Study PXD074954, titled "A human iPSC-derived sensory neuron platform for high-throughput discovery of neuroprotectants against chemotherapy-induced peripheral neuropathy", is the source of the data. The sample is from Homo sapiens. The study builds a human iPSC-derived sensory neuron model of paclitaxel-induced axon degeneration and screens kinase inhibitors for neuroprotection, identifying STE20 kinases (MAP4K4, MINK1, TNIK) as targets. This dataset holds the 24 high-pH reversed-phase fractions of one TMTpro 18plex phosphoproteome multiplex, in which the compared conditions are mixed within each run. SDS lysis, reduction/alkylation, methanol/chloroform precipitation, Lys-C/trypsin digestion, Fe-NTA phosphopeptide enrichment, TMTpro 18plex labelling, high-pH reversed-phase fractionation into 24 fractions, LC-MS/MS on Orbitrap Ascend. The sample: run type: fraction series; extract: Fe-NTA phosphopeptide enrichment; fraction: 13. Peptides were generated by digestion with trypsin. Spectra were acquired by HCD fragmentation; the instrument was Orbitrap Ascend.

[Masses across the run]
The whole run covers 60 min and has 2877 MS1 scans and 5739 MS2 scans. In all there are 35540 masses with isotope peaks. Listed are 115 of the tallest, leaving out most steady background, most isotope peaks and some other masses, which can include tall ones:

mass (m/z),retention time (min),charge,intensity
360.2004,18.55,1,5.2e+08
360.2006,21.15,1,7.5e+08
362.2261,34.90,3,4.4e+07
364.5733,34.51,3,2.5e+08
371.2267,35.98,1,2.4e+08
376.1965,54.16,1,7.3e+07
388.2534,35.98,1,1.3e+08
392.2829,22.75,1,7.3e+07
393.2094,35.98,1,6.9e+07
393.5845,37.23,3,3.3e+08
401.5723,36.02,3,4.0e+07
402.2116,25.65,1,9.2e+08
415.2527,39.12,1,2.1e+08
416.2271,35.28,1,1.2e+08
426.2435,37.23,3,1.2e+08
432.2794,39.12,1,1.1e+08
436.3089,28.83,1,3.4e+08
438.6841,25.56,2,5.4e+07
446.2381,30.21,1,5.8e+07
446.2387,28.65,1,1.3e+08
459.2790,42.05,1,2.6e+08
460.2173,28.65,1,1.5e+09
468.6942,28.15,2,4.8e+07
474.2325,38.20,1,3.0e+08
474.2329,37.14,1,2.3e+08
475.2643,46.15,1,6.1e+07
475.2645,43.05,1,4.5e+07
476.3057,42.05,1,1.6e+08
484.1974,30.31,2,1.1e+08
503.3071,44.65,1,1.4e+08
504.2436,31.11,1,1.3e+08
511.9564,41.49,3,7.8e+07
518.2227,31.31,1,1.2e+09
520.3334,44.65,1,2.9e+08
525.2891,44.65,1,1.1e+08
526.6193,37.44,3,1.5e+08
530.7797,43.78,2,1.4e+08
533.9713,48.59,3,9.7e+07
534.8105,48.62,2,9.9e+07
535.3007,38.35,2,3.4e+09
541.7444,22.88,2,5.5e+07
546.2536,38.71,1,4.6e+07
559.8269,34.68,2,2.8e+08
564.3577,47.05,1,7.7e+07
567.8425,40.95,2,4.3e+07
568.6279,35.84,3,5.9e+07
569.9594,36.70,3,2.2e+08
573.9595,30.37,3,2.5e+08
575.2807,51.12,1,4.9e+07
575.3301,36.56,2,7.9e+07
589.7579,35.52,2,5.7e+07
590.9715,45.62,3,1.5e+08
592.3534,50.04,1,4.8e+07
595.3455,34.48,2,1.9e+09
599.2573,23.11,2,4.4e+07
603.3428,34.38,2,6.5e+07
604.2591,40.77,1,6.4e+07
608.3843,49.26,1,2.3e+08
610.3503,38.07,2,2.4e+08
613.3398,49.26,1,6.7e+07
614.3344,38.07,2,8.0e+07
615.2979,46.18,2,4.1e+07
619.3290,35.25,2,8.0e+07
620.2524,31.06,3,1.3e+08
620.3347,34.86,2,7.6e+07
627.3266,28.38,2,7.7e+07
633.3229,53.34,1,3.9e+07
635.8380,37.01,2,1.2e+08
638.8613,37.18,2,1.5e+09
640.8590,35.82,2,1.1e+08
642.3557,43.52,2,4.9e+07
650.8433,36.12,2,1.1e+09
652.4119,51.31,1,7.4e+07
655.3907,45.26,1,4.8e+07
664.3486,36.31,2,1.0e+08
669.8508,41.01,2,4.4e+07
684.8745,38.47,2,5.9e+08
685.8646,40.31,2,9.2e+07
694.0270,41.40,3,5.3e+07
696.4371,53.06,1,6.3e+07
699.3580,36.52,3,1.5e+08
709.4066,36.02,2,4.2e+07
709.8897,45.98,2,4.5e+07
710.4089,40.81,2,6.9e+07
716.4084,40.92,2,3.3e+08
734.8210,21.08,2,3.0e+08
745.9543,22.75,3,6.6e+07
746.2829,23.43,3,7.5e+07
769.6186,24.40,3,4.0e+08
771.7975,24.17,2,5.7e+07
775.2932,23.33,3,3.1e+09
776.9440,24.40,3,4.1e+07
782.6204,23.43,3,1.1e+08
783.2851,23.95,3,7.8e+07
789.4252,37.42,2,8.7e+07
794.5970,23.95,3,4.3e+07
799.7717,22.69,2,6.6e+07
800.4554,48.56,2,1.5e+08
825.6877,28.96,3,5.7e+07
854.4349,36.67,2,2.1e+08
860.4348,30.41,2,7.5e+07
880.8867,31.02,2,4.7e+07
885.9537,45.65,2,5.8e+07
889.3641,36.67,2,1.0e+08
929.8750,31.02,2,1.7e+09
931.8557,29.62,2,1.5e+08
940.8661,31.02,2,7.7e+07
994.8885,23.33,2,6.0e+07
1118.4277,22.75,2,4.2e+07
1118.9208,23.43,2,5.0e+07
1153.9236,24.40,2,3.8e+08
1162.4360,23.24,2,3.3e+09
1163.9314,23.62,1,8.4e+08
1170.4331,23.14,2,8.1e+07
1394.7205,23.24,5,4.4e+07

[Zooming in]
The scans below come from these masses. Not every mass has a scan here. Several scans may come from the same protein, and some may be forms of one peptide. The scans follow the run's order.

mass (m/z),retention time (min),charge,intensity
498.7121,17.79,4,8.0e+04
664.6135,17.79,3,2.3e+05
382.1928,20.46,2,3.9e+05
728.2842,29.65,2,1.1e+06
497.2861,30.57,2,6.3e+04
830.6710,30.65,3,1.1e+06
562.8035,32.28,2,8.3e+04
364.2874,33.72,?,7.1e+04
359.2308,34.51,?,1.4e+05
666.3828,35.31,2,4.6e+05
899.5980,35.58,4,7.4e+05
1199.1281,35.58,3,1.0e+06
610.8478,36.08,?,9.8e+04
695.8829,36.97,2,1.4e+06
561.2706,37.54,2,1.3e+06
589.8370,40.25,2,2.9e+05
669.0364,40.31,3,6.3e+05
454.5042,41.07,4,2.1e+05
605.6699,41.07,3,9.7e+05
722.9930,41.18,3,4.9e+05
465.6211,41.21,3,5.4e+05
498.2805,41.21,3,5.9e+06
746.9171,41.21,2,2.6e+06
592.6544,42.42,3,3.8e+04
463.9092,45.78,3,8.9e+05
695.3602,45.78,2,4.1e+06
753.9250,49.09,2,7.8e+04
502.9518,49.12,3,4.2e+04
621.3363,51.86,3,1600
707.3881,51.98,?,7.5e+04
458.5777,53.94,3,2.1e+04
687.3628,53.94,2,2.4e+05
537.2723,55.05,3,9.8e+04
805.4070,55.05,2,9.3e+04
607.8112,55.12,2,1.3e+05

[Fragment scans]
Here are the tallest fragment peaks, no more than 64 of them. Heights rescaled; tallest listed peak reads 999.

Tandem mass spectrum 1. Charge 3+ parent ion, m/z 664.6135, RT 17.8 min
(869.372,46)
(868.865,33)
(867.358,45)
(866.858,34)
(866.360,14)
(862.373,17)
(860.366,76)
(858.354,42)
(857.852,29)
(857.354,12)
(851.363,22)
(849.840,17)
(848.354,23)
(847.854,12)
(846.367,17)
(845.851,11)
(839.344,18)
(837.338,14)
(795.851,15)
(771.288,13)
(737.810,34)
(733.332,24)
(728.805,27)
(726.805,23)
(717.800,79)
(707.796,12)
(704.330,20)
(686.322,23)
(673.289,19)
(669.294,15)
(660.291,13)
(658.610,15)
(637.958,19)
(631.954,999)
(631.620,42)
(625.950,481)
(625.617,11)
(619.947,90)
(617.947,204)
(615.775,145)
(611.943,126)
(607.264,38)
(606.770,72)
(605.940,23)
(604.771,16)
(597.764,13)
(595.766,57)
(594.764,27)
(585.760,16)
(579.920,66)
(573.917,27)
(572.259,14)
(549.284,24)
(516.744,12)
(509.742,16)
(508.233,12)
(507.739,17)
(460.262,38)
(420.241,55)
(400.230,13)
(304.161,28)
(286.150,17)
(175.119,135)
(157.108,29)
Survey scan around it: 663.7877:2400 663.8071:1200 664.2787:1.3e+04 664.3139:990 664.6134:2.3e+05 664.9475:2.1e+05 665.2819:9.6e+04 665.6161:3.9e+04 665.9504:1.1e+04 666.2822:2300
Top candidate: (tmtpro)-DEDS(ph)ERGDEDRER (near certain, 99%)
Identified fragments: {"157.108": "y1-18", "175.119": "y1", "286.150": "y2-18", "304.161": "y2", "420.241": "b1", "460.262": "y3", "507.739": "y8-18^2", "508.233": "y8-17^2", "509.742": "b6-98^2", "516.744": "y8^2", "549.284": "b2", "572.259": "y9-18^2", "595.766": "b8-98^2", "615.775": "y10-98^2", "631.954": "p-98^3", "658.610": "p-18^3", "660.291": "b9-98^2", "673.289": "y11-98^2", "686.322": "y5-18", "704.330": "y5", "717.800": "b10-98^2", "733.332": "b4-98", "737.810": "y12-98^2", "795.851": "b11-98^2", "860.366": "b12-98^2", "862.373": "b5-98"}

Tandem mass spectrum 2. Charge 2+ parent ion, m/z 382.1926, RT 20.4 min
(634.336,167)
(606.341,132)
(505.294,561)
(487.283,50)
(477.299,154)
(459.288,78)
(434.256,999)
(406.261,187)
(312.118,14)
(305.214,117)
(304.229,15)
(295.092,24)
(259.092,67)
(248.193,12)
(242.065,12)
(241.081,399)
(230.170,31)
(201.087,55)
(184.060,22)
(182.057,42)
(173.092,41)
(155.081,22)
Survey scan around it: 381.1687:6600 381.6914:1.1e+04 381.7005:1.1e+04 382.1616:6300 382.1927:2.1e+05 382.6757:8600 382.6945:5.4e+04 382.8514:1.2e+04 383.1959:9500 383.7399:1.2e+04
Top candidate: no confident match

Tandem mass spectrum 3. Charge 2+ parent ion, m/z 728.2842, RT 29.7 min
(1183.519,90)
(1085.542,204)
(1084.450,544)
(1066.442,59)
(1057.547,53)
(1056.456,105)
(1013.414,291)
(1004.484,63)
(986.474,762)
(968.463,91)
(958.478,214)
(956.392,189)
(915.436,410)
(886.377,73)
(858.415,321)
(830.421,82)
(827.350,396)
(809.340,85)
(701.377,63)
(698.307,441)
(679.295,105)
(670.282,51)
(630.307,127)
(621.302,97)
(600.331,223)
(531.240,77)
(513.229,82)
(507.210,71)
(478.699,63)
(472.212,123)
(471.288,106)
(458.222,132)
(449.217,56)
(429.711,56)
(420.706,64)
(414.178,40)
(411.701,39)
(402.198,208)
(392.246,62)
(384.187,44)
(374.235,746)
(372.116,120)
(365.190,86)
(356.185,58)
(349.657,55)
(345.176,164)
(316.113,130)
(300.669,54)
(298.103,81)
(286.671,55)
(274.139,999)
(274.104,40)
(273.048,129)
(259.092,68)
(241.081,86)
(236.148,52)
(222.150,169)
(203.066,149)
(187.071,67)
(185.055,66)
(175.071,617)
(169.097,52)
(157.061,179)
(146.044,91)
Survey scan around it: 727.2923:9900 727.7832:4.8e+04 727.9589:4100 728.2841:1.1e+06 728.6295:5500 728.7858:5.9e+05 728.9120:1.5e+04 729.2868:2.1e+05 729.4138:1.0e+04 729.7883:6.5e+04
Top candidate: (tmtpro)-S(ph)PEEEGAVS(ph)S (likely, 75%); (tmtpro)-S(ph)PEEEGAVSS(ph) (long shot, 25%)
Positional isomers that this scan does not fully resolve.
Identified fragments for the first candidate: {"175.071": "y2-98", "187.071": "int(EG)", "241.081": "int(EE-18)", "259.092": "int(EE)", "273.048": "y2", "274.139": "y3-98", "298.103": "int(EEG-18)", "316.113": "int(EEG)", "345.176": "y4-98", "372.116": "y3", "402.198": "y5-98", "471.288": "b2-98", "472.212": "b1", "531.240": "y6-98", "600.331": "b3-98", "679.295": "p-98^2", "698.307": "b3", "809.340": "b4-18", "827.350": "b4", "858.415": "b5-98", "886.377": "y9-98", "915.436": "b6-98", "956.392": "b5", "986.474": "b7-98", "1013.414": "b6", "1056.456": "a7", "1066.442": "b7-18", "1084.450": "b7", "1085.542": "b8-98", "1183.519": "b8"}

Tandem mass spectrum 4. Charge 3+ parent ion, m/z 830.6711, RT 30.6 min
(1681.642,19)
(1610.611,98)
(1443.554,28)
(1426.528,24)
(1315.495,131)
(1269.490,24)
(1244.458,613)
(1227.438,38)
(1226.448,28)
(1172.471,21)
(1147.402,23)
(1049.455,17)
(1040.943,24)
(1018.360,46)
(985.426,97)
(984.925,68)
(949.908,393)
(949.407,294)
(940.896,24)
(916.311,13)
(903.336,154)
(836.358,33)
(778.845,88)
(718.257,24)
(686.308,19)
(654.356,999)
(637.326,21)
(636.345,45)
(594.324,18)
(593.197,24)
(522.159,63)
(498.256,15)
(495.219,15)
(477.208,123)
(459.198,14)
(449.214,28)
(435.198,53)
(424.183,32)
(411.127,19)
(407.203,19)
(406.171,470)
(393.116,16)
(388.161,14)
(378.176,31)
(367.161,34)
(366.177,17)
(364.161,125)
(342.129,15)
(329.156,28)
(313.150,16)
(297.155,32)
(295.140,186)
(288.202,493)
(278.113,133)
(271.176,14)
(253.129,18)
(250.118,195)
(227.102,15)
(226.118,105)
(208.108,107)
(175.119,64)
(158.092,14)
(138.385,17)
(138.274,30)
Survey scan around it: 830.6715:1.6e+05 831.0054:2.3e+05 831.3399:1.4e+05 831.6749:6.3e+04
Top candidate: (ac)-SS(ph)PQAPEDGQGC(cam)GDRGDPPGDLR (likely, 70%); (ac)-S(ph)SPQAPEDGQGC(cam)GDRGDPPGDLR (long shot, 20%)
Positional isomers that this scan does not fully resolve.
Identified fragments for the first candidate: {"158.092": "y1-17", "175.119": "y1", "271.176": "y2-17", "288.202": "y2", "297.155": "int(PQA)", "329.156": "int(GDR)", "342.129": "int(PED)", "367.161": "int(GDPP)", "393.116": "int(S(ph)PQ)", "424.183": "b4-98", "495.219": "b5-98", "522.159": "b4", "593.197": "b5", "636.345": "y6-18", "637.326": "y6-17", "654.356": "y6", "686.308": "y13^2", "778.845": "y15^2", "836.358": "y16^2", "916.311": "b8-18", "940.896": "y18-17^2", "949.407": "y18^2", "949.908": "y18^2 isotope", "984.925": "y19^2", "985.426": "y19^2 isotope", "1172.471": "y22-17^2"}

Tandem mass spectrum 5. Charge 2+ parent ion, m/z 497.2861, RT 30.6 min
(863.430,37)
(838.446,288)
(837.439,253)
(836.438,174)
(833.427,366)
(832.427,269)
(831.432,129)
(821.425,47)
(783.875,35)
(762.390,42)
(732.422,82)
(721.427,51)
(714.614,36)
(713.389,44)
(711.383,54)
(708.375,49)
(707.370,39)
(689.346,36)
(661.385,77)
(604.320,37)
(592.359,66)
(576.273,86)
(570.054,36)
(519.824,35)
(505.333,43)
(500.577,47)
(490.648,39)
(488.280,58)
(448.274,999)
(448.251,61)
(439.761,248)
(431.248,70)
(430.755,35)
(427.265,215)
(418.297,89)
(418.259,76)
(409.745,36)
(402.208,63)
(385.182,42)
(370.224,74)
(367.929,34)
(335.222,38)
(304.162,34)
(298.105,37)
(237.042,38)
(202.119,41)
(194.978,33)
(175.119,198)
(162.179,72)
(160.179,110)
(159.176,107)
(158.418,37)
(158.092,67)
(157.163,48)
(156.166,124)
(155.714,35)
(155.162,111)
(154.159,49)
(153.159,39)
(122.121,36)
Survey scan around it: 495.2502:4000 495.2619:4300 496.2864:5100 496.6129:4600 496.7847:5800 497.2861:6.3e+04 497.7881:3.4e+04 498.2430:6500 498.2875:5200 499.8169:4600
Top candidate: (tmtpro)-LSSS(-h2o)ASR (toss-up, 40%)
Identified fragments: {"158.092": "y1-17", "175.119": "y1", "385.182": "y4-17", "402.208": "y4", "418.297": "b1", "488.280": "p-18^2", "505.333": "b2", "576.273": "y6", "592.359": "b3", "661.385": "b4", "732.422": "b5"}

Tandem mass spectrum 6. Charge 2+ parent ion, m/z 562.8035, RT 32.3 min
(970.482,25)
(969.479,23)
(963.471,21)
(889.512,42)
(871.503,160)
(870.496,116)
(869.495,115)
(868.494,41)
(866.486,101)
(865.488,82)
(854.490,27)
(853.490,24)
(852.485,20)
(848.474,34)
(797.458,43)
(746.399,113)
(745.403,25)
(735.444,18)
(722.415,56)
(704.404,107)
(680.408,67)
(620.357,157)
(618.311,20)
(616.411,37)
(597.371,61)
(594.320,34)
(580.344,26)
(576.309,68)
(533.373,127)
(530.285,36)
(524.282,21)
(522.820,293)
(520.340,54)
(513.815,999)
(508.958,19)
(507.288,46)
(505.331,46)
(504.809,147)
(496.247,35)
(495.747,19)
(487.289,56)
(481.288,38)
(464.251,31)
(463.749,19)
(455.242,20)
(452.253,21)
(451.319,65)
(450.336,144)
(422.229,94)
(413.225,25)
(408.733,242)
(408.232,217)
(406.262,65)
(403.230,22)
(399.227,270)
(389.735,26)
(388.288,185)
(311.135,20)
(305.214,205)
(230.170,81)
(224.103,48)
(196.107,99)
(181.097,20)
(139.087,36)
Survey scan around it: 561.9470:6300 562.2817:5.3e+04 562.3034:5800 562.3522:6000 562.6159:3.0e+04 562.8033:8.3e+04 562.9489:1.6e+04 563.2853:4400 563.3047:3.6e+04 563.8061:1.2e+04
Top candidate: unidentified

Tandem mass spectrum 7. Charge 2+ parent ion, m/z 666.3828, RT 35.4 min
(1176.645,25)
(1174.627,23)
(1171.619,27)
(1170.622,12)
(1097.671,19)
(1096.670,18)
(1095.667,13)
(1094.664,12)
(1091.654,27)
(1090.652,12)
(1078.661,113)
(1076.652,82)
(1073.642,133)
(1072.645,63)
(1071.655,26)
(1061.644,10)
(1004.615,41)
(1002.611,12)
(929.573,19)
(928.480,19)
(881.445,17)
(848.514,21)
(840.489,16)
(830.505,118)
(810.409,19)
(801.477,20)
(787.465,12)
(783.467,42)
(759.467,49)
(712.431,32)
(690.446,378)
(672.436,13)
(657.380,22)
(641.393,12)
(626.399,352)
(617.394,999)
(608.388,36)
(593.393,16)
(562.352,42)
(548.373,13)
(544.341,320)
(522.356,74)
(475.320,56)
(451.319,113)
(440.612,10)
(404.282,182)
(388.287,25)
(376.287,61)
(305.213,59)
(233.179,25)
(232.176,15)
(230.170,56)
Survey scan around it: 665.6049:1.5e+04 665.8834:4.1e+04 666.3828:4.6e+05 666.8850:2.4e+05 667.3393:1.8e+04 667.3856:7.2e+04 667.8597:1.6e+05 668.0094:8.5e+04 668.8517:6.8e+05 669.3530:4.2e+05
Top candidate: (tmtpro)-VAS(ph)PAAK(tmtpro) (very likely, 90%)
Identified fragments: {"305.213": "tag ion", "376.287": "a1", "404.282": "b1", "451.319": "y1", "475.320": "b2", "522.356": "y2", "544.341": "b3-98", "593.393": "y3", "617.394": "p-98^2", "641.393": "b4-98", "657.380": "p-18^2", "672.436": "y4-18", "690.446": "y4", "712.431": "b5-98", "759.467": "y5-98", "783.467": "b6-98", "810.409": "b5", "830.505": "y6-98", "881.445": "b6", "928.480": "y6"}

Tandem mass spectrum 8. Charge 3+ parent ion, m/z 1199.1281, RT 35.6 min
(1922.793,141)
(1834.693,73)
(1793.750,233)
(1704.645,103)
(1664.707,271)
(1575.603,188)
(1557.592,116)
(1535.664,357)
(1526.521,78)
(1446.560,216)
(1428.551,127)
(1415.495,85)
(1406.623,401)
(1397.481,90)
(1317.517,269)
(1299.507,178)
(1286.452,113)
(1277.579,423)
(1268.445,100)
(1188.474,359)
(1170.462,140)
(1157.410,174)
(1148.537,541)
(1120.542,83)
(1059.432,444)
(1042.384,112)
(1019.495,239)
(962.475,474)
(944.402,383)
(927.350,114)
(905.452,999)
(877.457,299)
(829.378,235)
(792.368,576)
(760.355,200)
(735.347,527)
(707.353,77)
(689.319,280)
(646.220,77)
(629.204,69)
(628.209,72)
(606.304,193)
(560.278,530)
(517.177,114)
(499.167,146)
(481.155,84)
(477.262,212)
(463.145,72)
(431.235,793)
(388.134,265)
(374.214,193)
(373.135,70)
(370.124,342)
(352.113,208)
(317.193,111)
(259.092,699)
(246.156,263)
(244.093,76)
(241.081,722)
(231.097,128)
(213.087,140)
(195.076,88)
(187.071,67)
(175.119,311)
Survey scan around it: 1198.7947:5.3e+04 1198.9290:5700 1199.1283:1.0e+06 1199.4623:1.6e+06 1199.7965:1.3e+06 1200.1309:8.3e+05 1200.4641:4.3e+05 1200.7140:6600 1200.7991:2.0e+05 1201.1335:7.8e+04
Top candidate: (tmtpro)-GDEEGLGGEEEEEEEEEEEDDS(ph)AEEGGAAR (near certain, 99%)
Identified fragments: {"175.119": "y1", "187.071": "int(EG)", "231.097": "int(EE-28)", "241.081": "int(EE-18)", "244.093": "int(GGE)", "246.156": "y2", "259.092": "int(EE)", "317.193": "y3", "370.124": "int(EEE-18)", "373.135": "int(GGEE)", "374.214": "y4", "388.134": "int(EEE)", "431.235": "y5", "477.262": "b2", "517.177": "int(EEEE)", "560.278": "y6", "606.304": "b3", "689.319": "y7", "707.353": "a4", "735.347": "b4", "760.355": "y8", "792.368": "b5", "829.378": "y9-98", "877.457": "a6", "905.452": "b6", "927.350": "y9", "944.402": "y10-98", "962.475": "b7", "1019.495": "b8", "1042.384": "y10", "1059.432": "y11-98", "1120.542": "a9", "1148.537": "b9", "1157.410": "y11", "1188.474": "y12-98", "1268.445": "y12-18", "1277.579": "b10", "1286.452": "y12", "1317.517": "y13-98", "1397.481": "y13-18", "1406.623": "b11", "1415.495": "y13", "1446.560": "y14-98", "1526.521": "y14-18", "1535.664": "b12", "1575.603": "y15-98", "1664.707": "b13", "1704.645": "y16-98", "1793.750": "b14", "1922.793": "b15"}

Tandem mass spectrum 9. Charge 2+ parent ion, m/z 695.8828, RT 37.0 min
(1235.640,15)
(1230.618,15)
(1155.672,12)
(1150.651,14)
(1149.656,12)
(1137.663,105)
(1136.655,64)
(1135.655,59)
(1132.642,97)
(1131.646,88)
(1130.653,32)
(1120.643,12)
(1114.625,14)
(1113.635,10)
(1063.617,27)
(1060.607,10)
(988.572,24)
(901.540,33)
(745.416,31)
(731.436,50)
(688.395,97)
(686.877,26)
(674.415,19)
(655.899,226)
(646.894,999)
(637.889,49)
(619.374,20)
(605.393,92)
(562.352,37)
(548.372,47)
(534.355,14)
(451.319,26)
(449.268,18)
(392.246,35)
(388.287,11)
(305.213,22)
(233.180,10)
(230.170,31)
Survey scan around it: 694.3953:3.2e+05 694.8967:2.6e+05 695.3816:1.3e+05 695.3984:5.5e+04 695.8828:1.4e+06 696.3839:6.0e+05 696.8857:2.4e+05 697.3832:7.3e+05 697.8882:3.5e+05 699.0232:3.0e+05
Top candidate: (tmtpro)-SGLGS(ph)GPK(tmtpro) (near certain, 99%)
Identified fragments: {"305.213": "tag ion", "392.246": "b1", "449.268": "b2", "451.319": "y1", "534.355": "a3", "548.372": "y2", "562.352": "b3", "605.393": "y3", "619.374": "b4", "646.894": "p-98^2", "674.415": "y4-98", "686.877": "p-18^2", "688.395": "b5-98", "731.436": "y5-98", "745.416": "b6-98", "901.540": "y7-98"}

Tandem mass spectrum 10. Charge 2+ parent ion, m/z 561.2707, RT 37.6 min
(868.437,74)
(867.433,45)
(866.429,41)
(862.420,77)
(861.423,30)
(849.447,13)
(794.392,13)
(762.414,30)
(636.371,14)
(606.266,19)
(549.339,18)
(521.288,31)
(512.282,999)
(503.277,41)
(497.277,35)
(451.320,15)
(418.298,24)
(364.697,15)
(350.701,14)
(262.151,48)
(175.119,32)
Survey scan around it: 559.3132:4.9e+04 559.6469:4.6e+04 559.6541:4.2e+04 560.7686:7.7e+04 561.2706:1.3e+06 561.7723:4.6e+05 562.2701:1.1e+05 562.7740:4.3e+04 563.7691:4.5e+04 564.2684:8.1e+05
Top candidate: (tmtpro)-LMSGS(ph)SR (very likely, 90%)
Identified fragments: {"175.119": "y1", "262.151": "y2", "418.298": "b1", "512.282": "p-98^2", "549.339": "b2", "606.266": "y6-98", "636.371": "b3", "762.414": "b5-98", "849.447": "b6-98"}

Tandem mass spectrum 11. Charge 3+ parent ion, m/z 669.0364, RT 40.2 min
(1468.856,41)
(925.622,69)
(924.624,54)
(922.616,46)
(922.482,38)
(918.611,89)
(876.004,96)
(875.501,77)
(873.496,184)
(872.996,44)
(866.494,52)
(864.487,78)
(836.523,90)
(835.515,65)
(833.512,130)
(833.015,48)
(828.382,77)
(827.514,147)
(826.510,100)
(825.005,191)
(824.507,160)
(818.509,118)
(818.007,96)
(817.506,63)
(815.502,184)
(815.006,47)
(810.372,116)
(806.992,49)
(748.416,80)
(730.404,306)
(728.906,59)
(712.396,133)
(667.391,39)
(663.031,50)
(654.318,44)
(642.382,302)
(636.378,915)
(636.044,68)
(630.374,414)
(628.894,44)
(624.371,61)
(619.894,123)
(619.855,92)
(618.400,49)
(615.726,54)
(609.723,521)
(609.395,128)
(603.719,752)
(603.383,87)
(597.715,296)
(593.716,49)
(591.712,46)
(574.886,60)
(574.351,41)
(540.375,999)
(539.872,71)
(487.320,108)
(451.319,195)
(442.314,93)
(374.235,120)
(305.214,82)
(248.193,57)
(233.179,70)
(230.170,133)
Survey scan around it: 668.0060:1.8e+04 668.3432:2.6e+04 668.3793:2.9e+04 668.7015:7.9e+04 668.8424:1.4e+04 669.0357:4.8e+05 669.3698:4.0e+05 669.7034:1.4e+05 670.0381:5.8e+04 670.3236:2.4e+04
Top candidate: (tmtpro)-S(ph)LSSS(ph)PVK(tmtpro)K(tmtpro) (very likely, 90%); (tmtpro)-SLS(ph)SS(ph)PVK(tmtpro)K(tmtpro) (long shot, 5%)
Positional isomers that this scan does not fully resolve.
Identified fragments for the first candidate: {"305.214": "tag ion", "442.314": "y2^2", "451.319": "y1", "487.320": "b2-98", "540.375": "y4^2", "574.351": "b3-98", "574.886": "y5-98^2", "618.400": "y6-98^2", "636.378": "p-98^3", "654.318": "b3-18", "663.031": "p-18^3", "667.391": "y6^2", "728.906": "b8-98^2", "828.382": "b5-98"}

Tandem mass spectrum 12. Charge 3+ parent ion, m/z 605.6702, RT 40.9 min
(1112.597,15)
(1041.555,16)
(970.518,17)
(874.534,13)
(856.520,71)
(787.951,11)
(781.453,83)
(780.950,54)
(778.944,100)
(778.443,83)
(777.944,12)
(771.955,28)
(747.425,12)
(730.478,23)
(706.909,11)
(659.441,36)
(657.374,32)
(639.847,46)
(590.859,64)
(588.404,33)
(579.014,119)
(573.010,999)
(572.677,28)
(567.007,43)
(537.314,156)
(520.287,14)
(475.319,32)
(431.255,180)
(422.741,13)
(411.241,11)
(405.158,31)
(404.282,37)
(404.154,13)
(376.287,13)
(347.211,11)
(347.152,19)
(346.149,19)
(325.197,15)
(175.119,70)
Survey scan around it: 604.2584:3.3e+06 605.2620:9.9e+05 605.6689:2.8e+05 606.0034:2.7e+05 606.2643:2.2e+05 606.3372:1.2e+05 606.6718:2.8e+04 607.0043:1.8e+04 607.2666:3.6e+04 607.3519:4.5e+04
Top candidate: (tmtpro)-VALAAGS(ph)PARPPPAR (near certain, 99%)
Identified fragments: {"175.119": "y1", "325.197": "y3-18", "347.211": "y6^2", "376.287": "a1", "404.282": "b1", "422.741": "y8-17^2", "431.255": "y8^2", "475.319": "b2", "520.287": "y5-17", "537.314": "y5", "573.010": "p-98^3", "588.404": "b3", "590.859": "b10-98^2", "639.847": "b10^2", "657.374": "y14-98^2", "659.441": "b4", "730.478": "b5", "747.425": "y7-17", "771.955": "b14-98^2", "856.520": "b7-98"}

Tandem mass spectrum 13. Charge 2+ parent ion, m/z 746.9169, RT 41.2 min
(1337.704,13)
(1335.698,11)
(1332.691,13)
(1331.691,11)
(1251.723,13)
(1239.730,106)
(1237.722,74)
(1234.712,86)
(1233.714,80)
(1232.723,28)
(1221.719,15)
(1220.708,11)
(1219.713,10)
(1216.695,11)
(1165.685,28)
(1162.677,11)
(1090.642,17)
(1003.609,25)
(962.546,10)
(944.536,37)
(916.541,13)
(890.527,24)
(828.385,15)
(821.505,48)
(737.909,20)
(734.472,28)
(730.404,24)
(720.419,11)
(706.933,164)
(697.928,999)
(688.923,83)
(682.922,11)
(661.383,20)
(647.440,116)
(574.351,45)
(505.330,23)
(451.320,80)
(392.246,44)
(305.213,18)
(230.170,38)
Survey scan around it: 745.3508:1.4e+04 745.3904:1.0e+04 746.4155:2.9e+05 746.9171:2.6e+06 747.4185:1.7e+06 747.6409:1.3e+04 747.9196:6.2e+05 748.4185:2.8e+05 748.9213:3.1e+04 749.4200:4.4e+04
Top candidate: (tmtpro)-SLS(ph)SSPVK(tmtpro) (near certain, 99%)
Identified fragments: {"305.213": "tag ion", "392.246": "b1", "451.320": "y1", "505.330": "b2", "574.351": "b3-98", "647.440": "y3", "661.383": "b4-98", "697.928": "p-98^2", "734.472": "y4", "737.909": "p-18^2", "821.505": "y5", "828.385": "b5-18", "890.527": "y6-98", "944.536": "b7-98", "1003.609": "y7-98"}

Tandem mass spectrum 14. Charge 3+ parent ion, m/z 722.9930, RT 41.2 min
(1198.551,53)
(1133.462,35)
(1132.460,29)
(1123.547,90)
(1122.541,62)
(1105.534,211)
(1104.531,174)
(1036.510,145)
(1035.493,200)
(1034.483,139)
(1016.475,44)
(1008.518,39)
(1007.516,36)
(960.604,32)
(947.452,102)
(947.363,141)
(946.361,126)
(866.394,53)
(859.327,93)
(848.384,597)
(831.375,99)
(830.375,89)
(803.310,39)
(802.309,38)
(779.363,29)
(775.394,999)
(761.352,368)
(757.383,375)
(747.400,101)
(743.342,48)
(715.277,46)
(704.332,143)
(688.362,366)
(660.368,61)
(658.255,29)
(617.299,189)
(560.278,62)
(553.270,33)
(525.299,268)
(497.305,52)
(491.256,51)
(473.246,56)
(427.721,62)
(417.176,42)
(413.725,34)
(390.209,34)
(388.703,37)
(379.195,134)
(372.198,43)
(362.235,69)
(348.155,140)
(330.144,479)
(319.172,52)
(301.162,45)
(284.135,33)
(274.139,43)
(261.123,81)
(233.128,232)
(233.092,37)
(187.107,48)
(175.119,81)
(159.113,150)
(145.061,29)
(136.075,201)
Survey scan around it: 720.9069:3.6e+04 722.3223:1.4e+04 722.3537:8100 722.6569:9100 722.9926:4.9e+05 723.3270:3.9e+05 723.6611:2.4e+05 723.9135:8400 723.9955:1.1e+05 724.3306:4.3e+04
Top candidate: (tmtpro)-GYYSPYSVSGSGS(ph)TAGSR (likely, 75%); (tmtpro)-GYYSPYSVSGSGST(ph)AGSR (long shot, 15%); (tmtpro)-GYYSPYSVSGSGSTAGS(ph)R (long shot, 10%)
Positional isomers that this scan does not fully resolve.
Identified fragments for the first candidate: {"136.075": "immonium Y", "145.061": "int(SG)", "159.113": "int(SV-28)", "175.119": "y1", "187.107": "int(SV)", "233.128": "int(PY-28)", "261.123": "int(PY)", "274.139": "int(SVS)", "301.162": "y3-18", "319.172": "y3", "330.144": "int(YSP-18)", "348.155": "int(YSP)", "362.235": "b1", "372.198": "y4-18", "390.209": "y4", "473.246": "y5-18", "491.256": "y5", "497.305": "a2", "525.299": "b2", "560.278": "y6-98", "617.299": "y7-98", "658.255": "y6", "660.368": "a3", "688.362": "b3", "704.332": "y8-98", "715.277": "y7", "747.400": "a4", "757.383": "b4-18", "761.352": "y9-98", "775.394": "b4", "802.309": "y8", "803.310": "y8 isotope", "848.384": "y10-98", "859.327": "y9", "946.361": "y10", "947.363": "y10 isotope", "947.452": "y11-98", "1034.483": "y12-98", "1104.531": "b7-18", "1105.534": "b7-18 isotope", "1122.541": "b7", "1132.460": "y12", "1133.462": "y12 isotope"}

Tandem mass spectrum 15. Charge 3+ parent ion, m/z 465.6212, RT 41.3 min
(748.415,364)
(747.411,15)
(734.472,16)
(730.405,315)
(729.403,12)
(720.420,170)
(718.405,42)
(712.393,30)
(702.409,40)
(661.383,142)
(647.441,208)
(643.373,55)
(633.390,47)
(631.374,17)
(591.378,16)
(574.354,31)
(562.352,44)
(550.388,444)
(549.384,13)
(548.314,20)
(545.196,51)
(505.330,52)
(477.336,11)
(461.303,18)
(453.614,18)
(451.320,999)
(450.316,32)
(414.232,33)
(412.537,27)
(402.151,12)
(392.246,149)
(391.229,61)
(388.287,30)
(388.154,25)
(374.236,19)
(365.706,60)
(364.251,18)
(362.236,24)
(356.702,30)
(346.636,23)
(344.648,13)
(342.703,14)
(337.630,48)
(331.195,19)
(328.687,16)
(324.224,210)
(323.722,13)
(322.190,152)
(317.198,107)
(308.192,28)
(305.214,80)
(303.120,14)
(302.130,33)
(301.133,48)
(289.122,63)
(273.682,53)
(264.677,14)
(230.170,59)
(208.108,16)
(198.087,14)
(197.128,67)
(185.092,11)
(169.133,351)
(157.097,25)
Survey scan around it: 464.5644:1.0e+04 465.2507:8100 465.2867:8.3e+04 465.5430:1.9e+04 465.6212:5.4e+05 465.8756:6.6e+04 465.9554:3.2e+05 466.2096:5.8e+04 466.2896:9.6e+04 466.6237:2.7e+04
Against scan 13, this peptide measures about 97.98 Da lighter. The peaks in common include that scan's b1, b2, y1, y3 and y4.
Top candidate: (tmtpro)-SLS(-h2o)SSPVK(tmtpro) (toss-up, 55%); (tmtpro)-SLSS(-h2o)SPVK(tmtpro) (long shot, 35%)
Positional isomers that this scan does not fully resolve.
Identified fragments for the first candidate: {"157.097": "int(SP-28)", "169.133": "int(PV-28)", "185.092": "int(SP)", "197.128": "int(PV)", "305.214": "tag ion", "324.224": "y3^2", "364.251": "a1", "392.246": "b1", "451.320": "y1", "477.336": "a2", "505.330": "b2", "550.388": "y2", "574.354": "b3", "633.390": "a4", "643.373": "b4-18", "647.441": "y3", "661.383": "b4", "720.420": "a5", "730.405": "b5-18", "734.472": "y4", "748.415": "b5"}

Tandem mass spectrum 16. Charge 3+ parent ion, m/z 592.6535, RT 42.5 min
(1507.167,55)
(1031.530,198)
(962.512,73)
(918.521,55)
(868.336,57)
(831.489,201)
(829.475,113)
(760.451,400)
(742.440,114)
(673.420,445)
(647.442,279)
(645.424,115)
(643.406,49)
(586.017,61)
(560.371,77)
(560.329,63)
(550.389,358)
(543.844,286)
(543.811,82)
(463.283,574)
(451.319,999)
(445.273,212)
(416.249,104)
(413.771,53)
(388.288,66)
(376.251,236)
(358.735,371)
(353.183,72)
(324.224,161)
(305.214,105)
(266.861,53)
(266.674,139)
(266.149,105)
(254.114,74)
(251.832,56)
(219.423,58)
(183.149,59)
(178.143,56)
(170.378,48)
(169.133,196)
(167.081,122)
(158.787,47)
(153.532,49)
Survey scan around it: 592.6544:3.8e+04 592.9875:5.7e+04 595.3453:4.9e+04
Top candidate: (tmtpro)-ASPLSSDS(ph)PVK(tmtpro) (near certain, 99%)
Identified fragments: {"305.214": "tag ion", "324.224": "y3^2", "358.735": "y4-98^2", "376.251": "b1", "416.249": "y5-98^2", "445.273": "b2-18", "451.319": "y1", "463.283": "b2", "550.389": "y2", "645.424": "a4", "647.442": "y3", "673.420": "b4", "742.440": "b5-18", "760.451": "b5", "829.475": "b6-18", "831.489": "y5-98", "918.521": "y6-98", "962.512": "b7", "1031.530": "b8-98"}

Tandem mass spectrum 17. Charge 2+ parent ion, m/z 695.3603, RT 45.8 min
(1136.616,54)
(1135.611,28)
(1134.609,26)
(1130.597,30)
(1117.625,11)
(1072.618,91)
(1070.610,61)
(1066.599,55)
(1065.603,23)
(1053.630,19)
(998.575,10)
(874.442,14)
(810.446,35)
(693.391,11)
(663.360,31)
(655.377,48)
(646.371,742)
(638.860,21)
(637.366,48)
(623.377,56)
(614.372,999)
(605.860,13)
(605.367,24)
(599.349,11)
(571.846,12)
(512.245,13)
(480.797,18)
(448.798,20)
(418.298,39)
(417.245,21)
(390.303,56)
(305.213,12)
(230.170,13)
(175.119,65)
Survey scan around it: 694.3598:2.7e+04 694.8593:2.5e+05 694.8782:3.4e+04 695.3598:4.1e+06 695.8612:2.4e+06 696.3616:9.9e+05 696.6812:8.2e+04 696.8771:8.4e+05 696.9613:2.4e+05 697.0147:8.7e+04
Top candidate: (tmtpro)-IM(ox)QLS(ph)LER (near certain, 98%)
Identified fragments: {"175.119": "y1", "305.213": "tag ion", "390.303": "a1", "417.245": "y3", "418.298": "b1", "599.349": "y5-98", "646.371": "p-98^2", "663.360": "p-64^2", "693.391": "b3", "874.442": "y7-98", "1117.625": "b7-98"}

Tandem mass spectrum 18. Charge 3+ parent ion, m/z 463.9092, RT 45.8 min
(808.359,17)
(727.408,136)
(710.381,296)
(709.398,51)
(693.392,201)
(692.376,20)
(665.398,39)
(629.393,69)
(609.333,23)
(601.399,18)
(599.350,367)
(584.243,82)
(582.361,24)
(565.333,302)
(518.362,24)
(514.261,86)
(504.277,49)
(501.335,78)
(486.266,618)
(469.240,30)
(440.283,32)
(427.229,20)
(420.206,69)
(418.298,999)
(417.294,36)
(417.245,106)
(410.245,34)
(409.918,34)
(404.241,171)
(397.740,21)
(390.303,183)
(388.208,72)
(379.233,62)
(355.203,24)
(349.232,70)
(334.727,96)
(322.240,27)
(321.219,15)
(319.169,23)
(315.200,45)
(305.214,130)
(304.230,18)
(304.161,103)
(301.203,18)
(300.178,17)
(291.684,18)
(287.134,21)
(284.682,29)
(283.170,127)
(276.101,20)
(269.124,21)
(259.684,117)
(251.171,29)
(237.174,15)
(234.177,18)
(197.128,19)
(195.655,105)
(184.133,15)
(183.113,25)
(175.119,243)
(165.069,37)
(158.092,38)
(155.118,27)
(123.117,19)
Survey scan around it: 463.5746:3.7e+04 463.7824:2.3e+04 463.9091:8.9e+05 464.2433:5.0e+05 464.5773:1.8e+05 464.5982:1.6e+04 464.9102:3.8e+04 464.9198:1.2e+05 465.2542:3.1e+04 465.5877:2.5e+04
Same neutral mass as scan 17, in a different charge state and at about the same time. Shared peaks include that scan's b1, b3, y1 and y3.
Top candidate: (tmtpro)-IM(ox)QLS(ph)LER (near certain, 99%)
Identified fragments: {"158.092": "y1-17", "175.119": "y1", "276.101": "int(M(ox)Q)", "287.134": "y2-17", "300.178": "y5-98^2", "304.161": "y2", "305.214": "tag ion", "390.303": "a1", "417.245": "y3", "418.298": "b1", "486.266": "y4-98", "501.335": "b2-64", "565.333": "b2", "584.243": "y4", "599.350": "y5-98", "629.393": "b3-64", "665.398": "a3", "693.392": "b3", "727.408": "y6-98", "808.359": "y6-17"}

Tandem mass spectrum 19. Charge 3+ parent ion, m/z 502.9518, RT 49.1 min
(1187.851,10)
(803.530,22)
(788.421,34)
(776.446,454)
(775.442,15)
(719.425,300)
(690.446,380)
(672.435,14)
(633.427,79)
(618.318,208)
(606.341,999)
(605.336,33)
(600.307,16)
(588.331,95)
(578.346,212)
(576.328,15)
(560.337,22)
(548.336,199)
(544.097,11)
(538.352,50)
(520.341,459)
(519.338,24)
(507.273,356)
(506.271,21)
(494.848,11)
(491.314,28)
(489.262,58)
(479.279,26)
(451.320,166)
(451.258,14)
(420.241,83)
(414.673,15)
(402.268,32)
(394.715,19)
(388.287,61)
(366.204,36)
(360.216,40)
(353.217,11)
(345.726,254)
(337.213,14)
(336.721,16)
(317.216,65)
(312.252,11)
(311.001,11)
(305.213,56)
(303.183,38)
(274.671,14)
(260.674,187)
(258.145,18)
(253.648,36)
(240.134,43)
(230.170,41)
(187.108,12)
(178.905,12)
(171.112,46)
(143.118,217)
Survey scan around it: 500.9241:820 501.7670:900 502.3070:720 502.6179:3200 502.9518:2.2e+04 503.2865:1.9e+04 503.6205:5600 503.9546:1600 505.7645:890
Top candidate: (tmtpro)-SVDLGIS(ph)K(tmtpro) (near certain, 99%)
Identified fragments: {"143.118": "int(LG-28)", "171.112": "int(LG)", "260.674": "y2-98^2", "305.213": "tag ion", "317.216": "y3-98^2", "345.726": "y4-98^2", "366.204": "y3^2", "394.715": "y4^2", "402.268": "y5-98^2", "451.258": "y5^2", "451.320": "y1", "491.314": "b2", "520.341": "y2-98", "578.346": "a3", "588.331": "b3-18", "600.307": "y2-18", "606.341": "b3", "618.318": "y2", "633.427": "y3-98", "690.446": "y4-98", "719.425": "b4", "776.446": "b5", "788.421": "y4", "803.530": "y5-98"}

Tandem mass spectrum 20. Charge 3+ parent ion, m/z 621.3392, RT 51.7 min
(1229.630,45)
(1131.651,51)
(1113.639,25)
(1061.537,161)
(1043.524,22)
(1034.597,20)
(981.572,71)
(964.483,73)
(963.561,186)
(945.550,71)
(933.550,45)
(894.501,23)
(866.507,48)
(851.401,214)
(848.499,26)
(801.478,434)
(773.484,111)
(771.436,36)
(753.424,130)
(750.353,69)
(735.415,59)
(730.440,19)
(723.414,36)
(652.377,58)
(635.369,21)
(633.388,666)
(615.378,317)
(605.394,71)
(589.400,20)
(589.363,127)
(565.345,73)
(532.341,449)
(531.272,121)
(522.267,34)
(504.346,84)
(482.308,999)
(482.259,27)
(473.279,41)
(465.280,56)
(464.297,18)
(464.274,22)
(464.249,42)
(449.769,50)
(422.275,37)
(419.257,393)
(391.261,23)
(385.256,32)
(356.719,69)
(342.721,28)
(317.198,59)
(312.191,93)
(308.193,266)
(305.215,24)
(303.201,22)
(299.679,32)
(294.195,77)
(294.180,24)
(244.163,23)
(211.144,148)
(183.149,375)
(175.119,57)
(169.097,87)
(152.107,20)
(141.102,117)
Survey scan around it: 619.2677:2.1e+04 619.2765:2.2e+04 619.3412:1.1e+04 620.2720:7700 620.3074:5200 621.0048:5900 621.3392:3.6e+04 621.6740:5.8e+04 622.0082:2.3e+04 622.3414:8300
Top candidate: (tmtpro)-NLTPAPLTST(ph)PPLR (very likely, 90%); (tmtpro)-NLTPAPLTS(ph)TPPLR (long shot, 5%)
Positional isomers that this scan does not fully resolve.
Identified fragments for the first candidate: {"141.102": "int(PA-28)", "169.097": "int(PA)", "175.119": "y1", "183.149": "int(PL-28)", "211.144": "int(PL)", "294.180": "int(LTP-18)", "305.215": "tag ion", "312.191": "int(LTP)", "385.256": "y3", "391.261": "a1", "419.257": "b1", "464.297": "y4-18", "465.280": "y4-17", "482.308": "y4", "504.346": "a2", "522.267": "y9-18^2", "531.272": "y9^2", "532.341": "b2", "565.345": "y5-98", "605.394": "a3", "615.378": "b3-18", "633.388": "b3", "652.377": "y6-98", "730.440": "b4", "750.353": "y6", "753.424": "y7-98", "773.484": "a5", "801.478": "b5", "851.401": "y7", "866.507": "y8-98", "963.561": "y9-98", "964.483": "y8", "1034.597": "y10-98", "1043.524": "y9-18", "1061.537": "y9", "1131.651": "y11-98", "1229.630": "y11"}

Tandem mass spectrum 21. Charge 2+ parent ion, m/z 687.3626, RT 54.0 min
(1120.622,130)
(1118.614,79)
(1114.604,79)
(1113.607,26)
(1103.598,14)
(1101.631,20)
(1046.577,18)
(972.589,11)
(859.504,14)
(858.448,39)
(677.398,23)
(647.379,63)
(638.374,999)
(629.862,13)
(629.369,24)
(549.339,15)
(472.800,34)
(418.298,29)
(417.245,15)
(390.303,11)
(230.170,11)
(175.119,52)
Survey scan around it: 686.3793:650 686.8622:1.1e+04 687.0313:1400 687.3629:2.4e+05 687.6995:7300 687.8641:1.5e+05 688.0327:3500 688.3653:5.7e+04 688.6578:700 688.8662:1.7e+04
Relative to scan 18, the neutral mass is about 16.00 Da lighter. The peaks in common include that scan's b1, y1 and y3. Moved by the same mass: that scan's b2 to 549.339, b3 to 677.398.
Top candidate: (tmtpro)-IMQLS(ph)LER (near certain, 99%)
Identified fragments: {"175.119": "y1", "390.303": "a1", "417.245": "y3", "418.298": "b1", "549.339": "b2", "638.374": "p-98^2", "677.398": "b3", "858.448": "y7-98", "859.504": "b5-98", "972.589": "b6-98", "1101.631": "b7-98"}

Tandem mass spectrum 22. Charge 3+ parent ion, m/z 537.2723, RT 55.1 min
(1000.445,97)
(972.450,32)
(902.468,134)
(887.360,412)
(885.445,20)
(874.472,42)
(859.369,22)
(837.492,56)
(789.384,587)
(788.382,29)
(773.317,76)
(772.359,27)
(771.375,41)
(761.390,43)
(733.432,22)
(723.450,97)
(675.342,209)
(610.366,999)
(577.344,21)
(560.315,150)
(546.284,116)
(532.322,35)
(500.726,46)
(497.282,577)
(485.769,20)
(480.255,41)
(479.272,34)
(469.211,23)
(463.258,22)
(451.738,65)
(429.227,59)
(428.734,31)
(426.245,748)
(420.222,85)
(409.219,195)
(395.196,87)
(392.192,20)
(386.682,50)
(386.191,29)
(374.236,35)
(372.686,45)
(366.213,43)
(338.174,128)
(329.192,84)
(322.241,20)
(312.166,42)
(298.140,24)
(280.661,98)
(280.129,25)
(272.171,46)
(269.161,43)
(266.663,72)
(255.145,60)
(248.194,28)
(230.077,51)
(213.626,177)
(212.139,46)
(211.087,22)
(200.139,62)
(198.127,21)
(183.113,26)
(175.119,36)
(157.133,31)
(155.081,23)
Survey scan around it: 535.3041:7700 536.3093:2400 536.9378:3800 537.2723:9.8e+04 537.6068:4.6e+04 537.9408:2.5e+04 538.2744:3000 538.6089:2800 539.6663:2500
Top candidate: (tmtpro)-S(ph)WDNILAPGPR (near certain, 99%)
Identified fragments: {"155.081": "int(PG)", "175.119": "y1", "213.626": "y4^2", "230.077": "int(DN)", "255.145": "y2-17", "272.171": "y2", "312.166": "y3-17", "329.192": "y3", "409.219": "y4-17", "426.245": "y4", "480.255": "y5-17", "497.282": "y5", "560.315": "b2-98", "610.366": "y6", "675.342": "b3-98", "723.450": "y7", "773.317": "b3", "789.384": "b4-98", "837.492": "y8", "859.369": "a4", "887.360": "b4", "902.468": "b5-98", "972.450": "a5", "1000.445": "b5"}

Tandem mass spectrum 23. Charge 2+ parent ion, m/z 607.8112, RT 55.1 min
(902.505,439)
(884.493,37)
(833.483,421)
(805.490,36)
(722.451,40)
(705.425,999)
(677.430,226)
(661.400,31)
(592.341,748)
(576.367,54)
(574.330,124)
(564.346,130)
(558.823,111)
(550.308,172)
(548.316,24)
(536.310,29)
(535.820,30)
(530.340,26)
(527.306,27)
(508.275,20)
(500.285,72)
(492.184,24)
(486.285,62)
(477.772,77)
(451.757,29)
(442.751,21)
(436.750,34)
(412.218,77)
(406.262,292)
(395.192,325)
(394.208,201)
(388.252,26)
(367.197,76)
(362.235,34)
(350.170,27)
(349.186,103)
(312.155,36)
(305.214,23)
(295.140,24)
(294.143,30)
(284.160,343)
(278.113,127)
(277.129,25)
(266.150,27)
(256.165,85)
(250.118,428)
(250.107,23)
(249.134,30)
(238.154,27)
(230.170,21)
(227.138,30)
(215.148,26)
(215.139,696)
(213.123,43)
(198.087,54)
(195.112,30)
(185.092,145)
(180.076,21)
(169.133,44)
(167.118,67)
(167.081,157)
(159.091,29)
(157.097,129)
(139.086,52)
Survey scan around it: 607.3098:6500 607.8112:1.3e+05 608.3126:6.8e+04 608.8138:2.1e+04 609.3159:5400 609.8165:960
Top candidate: (tmtpro)-TWLQS(ph)PV (very likely, 95%)
Identified fragments: {"159.091": "immonium W", "215.139": "y2", "284.160": "y3-98", "305.214": "tag ion", "406.262": "b1", "412.218": "y4-98", "492.184": "y4-18", "558.823": "p-98^2", "564.346": "a2", "574.330": "b2-18", "592.341": "b2", "677.430": "a3", "705.425": "b3", "805.490": "a4", "833.483": "b4", "902.505": "b5-98"}

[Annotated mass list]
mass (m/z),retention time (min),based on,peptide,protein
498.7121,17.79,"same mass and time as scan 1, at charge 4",(tmtpro)-DEDS(ph)ERGDEDRER,DYNC2I1
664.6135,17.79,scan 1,(tmtpro)-DEDS(ph)ERGDEDRER,DYNC2I1
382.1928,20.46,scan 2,unlabelled,-
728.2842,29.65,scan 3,(tmtpro)-S(ph)PEEEGAVS(ph)S (site uncertain),SRSF2
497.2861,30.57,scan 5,(tmtpro)-LSSS(-h2o)ASR (only a guess),"YTHDC1, if the peptide is right"
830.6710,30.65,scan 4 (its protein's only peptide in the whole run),(ac)-SS(ph)PQAPEDGQGC(cam)GDRGDPPGDLR (site uncertain),ACOT8 (rests on one peptide)
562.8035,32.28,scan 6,unlabelled,-
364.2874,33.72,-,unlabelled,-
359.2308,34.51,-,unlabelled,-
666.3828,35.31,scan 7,(tmtpro)-VAS(ph)PAAK(tmtpro),-
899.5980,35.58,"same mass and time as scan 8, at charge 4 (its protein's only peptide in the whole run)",(tmtpro)-GDEEGLGGEEEEEEEEEEEDDS(ph)AEEGGAAR,KDM2A (rests on one peptide)
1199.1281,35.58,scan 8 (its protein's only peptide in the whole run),(tmtpro)-GDEEGLGGEEEEEEEEEEEDDS(ph)AEEGGAAR,KDM2A (rests on one peptide)
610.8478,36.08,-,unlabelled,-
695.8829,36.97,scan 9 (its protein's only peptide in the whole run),(tmtpro)-SGLGS(ph)GPK(tmtpro),MGST3 (rests on one peptide)
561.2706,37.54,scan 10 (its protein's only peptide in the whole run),(tmtpro)-LMSGS(ph)SR,FRMD5 (rests on one peptide)
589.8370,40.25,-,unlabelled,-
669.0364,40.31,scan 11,(tmtpro)-S(ph)LSSS(ph)PVK(tmtpro)K(tmtpro) (site uncertain),CDC42EP4
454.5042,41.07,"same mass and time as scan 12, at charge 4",(tmtpro)-VALAAGS(ph)PARPPPAR,AJM1
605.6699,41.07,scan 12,(tmtpro)-VALAAGS(ph)PARPPPAR,AJM1
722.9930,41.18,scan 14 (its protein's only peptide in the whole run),(tmtpro)-GYYSPYSVSGSGS(ph)TAGSR (site uncertain),PLEC (rests on one peptide)
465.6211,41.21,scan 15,(tmtpro)-SLS(-h2o)SSPVK(tmtpro) (site uncertain),CDC42EP4
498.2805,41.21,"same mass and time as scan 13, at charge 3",(tmtpro)-SLS(ph)SSPVK(tmtpro),CDC42EP4
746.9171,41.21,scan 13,(tmtpro)-SLS(ph)SSPVK(tmtpro),CDC42EP4
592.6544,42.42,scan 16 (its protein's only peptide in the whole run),(tmtpro)-ASPLSSDS(ph)PVK(tmtpro),C2CD2 (rests on one peptide)
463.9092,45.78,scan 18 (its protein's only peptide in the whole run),(tmtpro)-IM(ox)QLS(ph)LER,AMOTL1 (rests on one peptide)
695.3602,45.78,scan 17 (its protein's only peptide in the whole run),(tmtpro)-IM(ox)QLS(ph)LER,AMOTL1 (rests on one peptide)
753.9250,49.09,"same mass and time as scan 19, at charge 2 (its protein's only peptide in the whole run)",(tmtpro)-SVDLGIS(ph)K(tmtpro),ERBIN (rests on one peptide)
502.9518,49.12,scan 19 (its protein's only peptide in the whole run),(tmtpro)-SVDLGIS(ph)K(tmtpro),ERBIN (rests on one peptide)
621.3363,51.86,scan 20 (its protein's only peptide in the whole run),(tmtpro)-NLTPAPLTST(ph)PPLR (site uncertain),NIN (rests on one peptide)
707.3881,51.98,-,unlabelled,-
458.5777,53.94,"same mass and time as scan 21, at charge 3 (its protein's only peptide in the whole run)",(tmtpro)-IMQLS(ph)LER,AMOTL1 (rests on one peptide)
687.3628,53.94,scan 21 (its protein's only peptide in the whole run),(tmtpro)-IMQLS(ph)LER,AMOTL1 (rests on one peptide)
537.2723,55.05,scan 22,(tmtpro)-S(ph)WDNILAPGPR,AJM1
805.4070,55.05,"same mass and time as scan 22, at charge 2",(tmtpro)-S(ph)WDNILAPGPR,AJM1
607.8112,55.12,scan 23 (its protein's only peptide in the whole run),(tmtpro)-TWLQS(ph)PV,RTKN (rests on one peptide)

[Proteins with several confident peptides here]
- Scans 11, 13 and 15: 2 peptides of Cdc42 effector protein 4 (CDC42EP4, Q9H3Q1). These scans cover residues 138-146 of its 356 residues.
- Scans 12 and 22: 2 peptides of Apical junction component 1 homolog (AJM1, C9J069). These scans cover residues 448-458 and 850-864 of its 976 residues.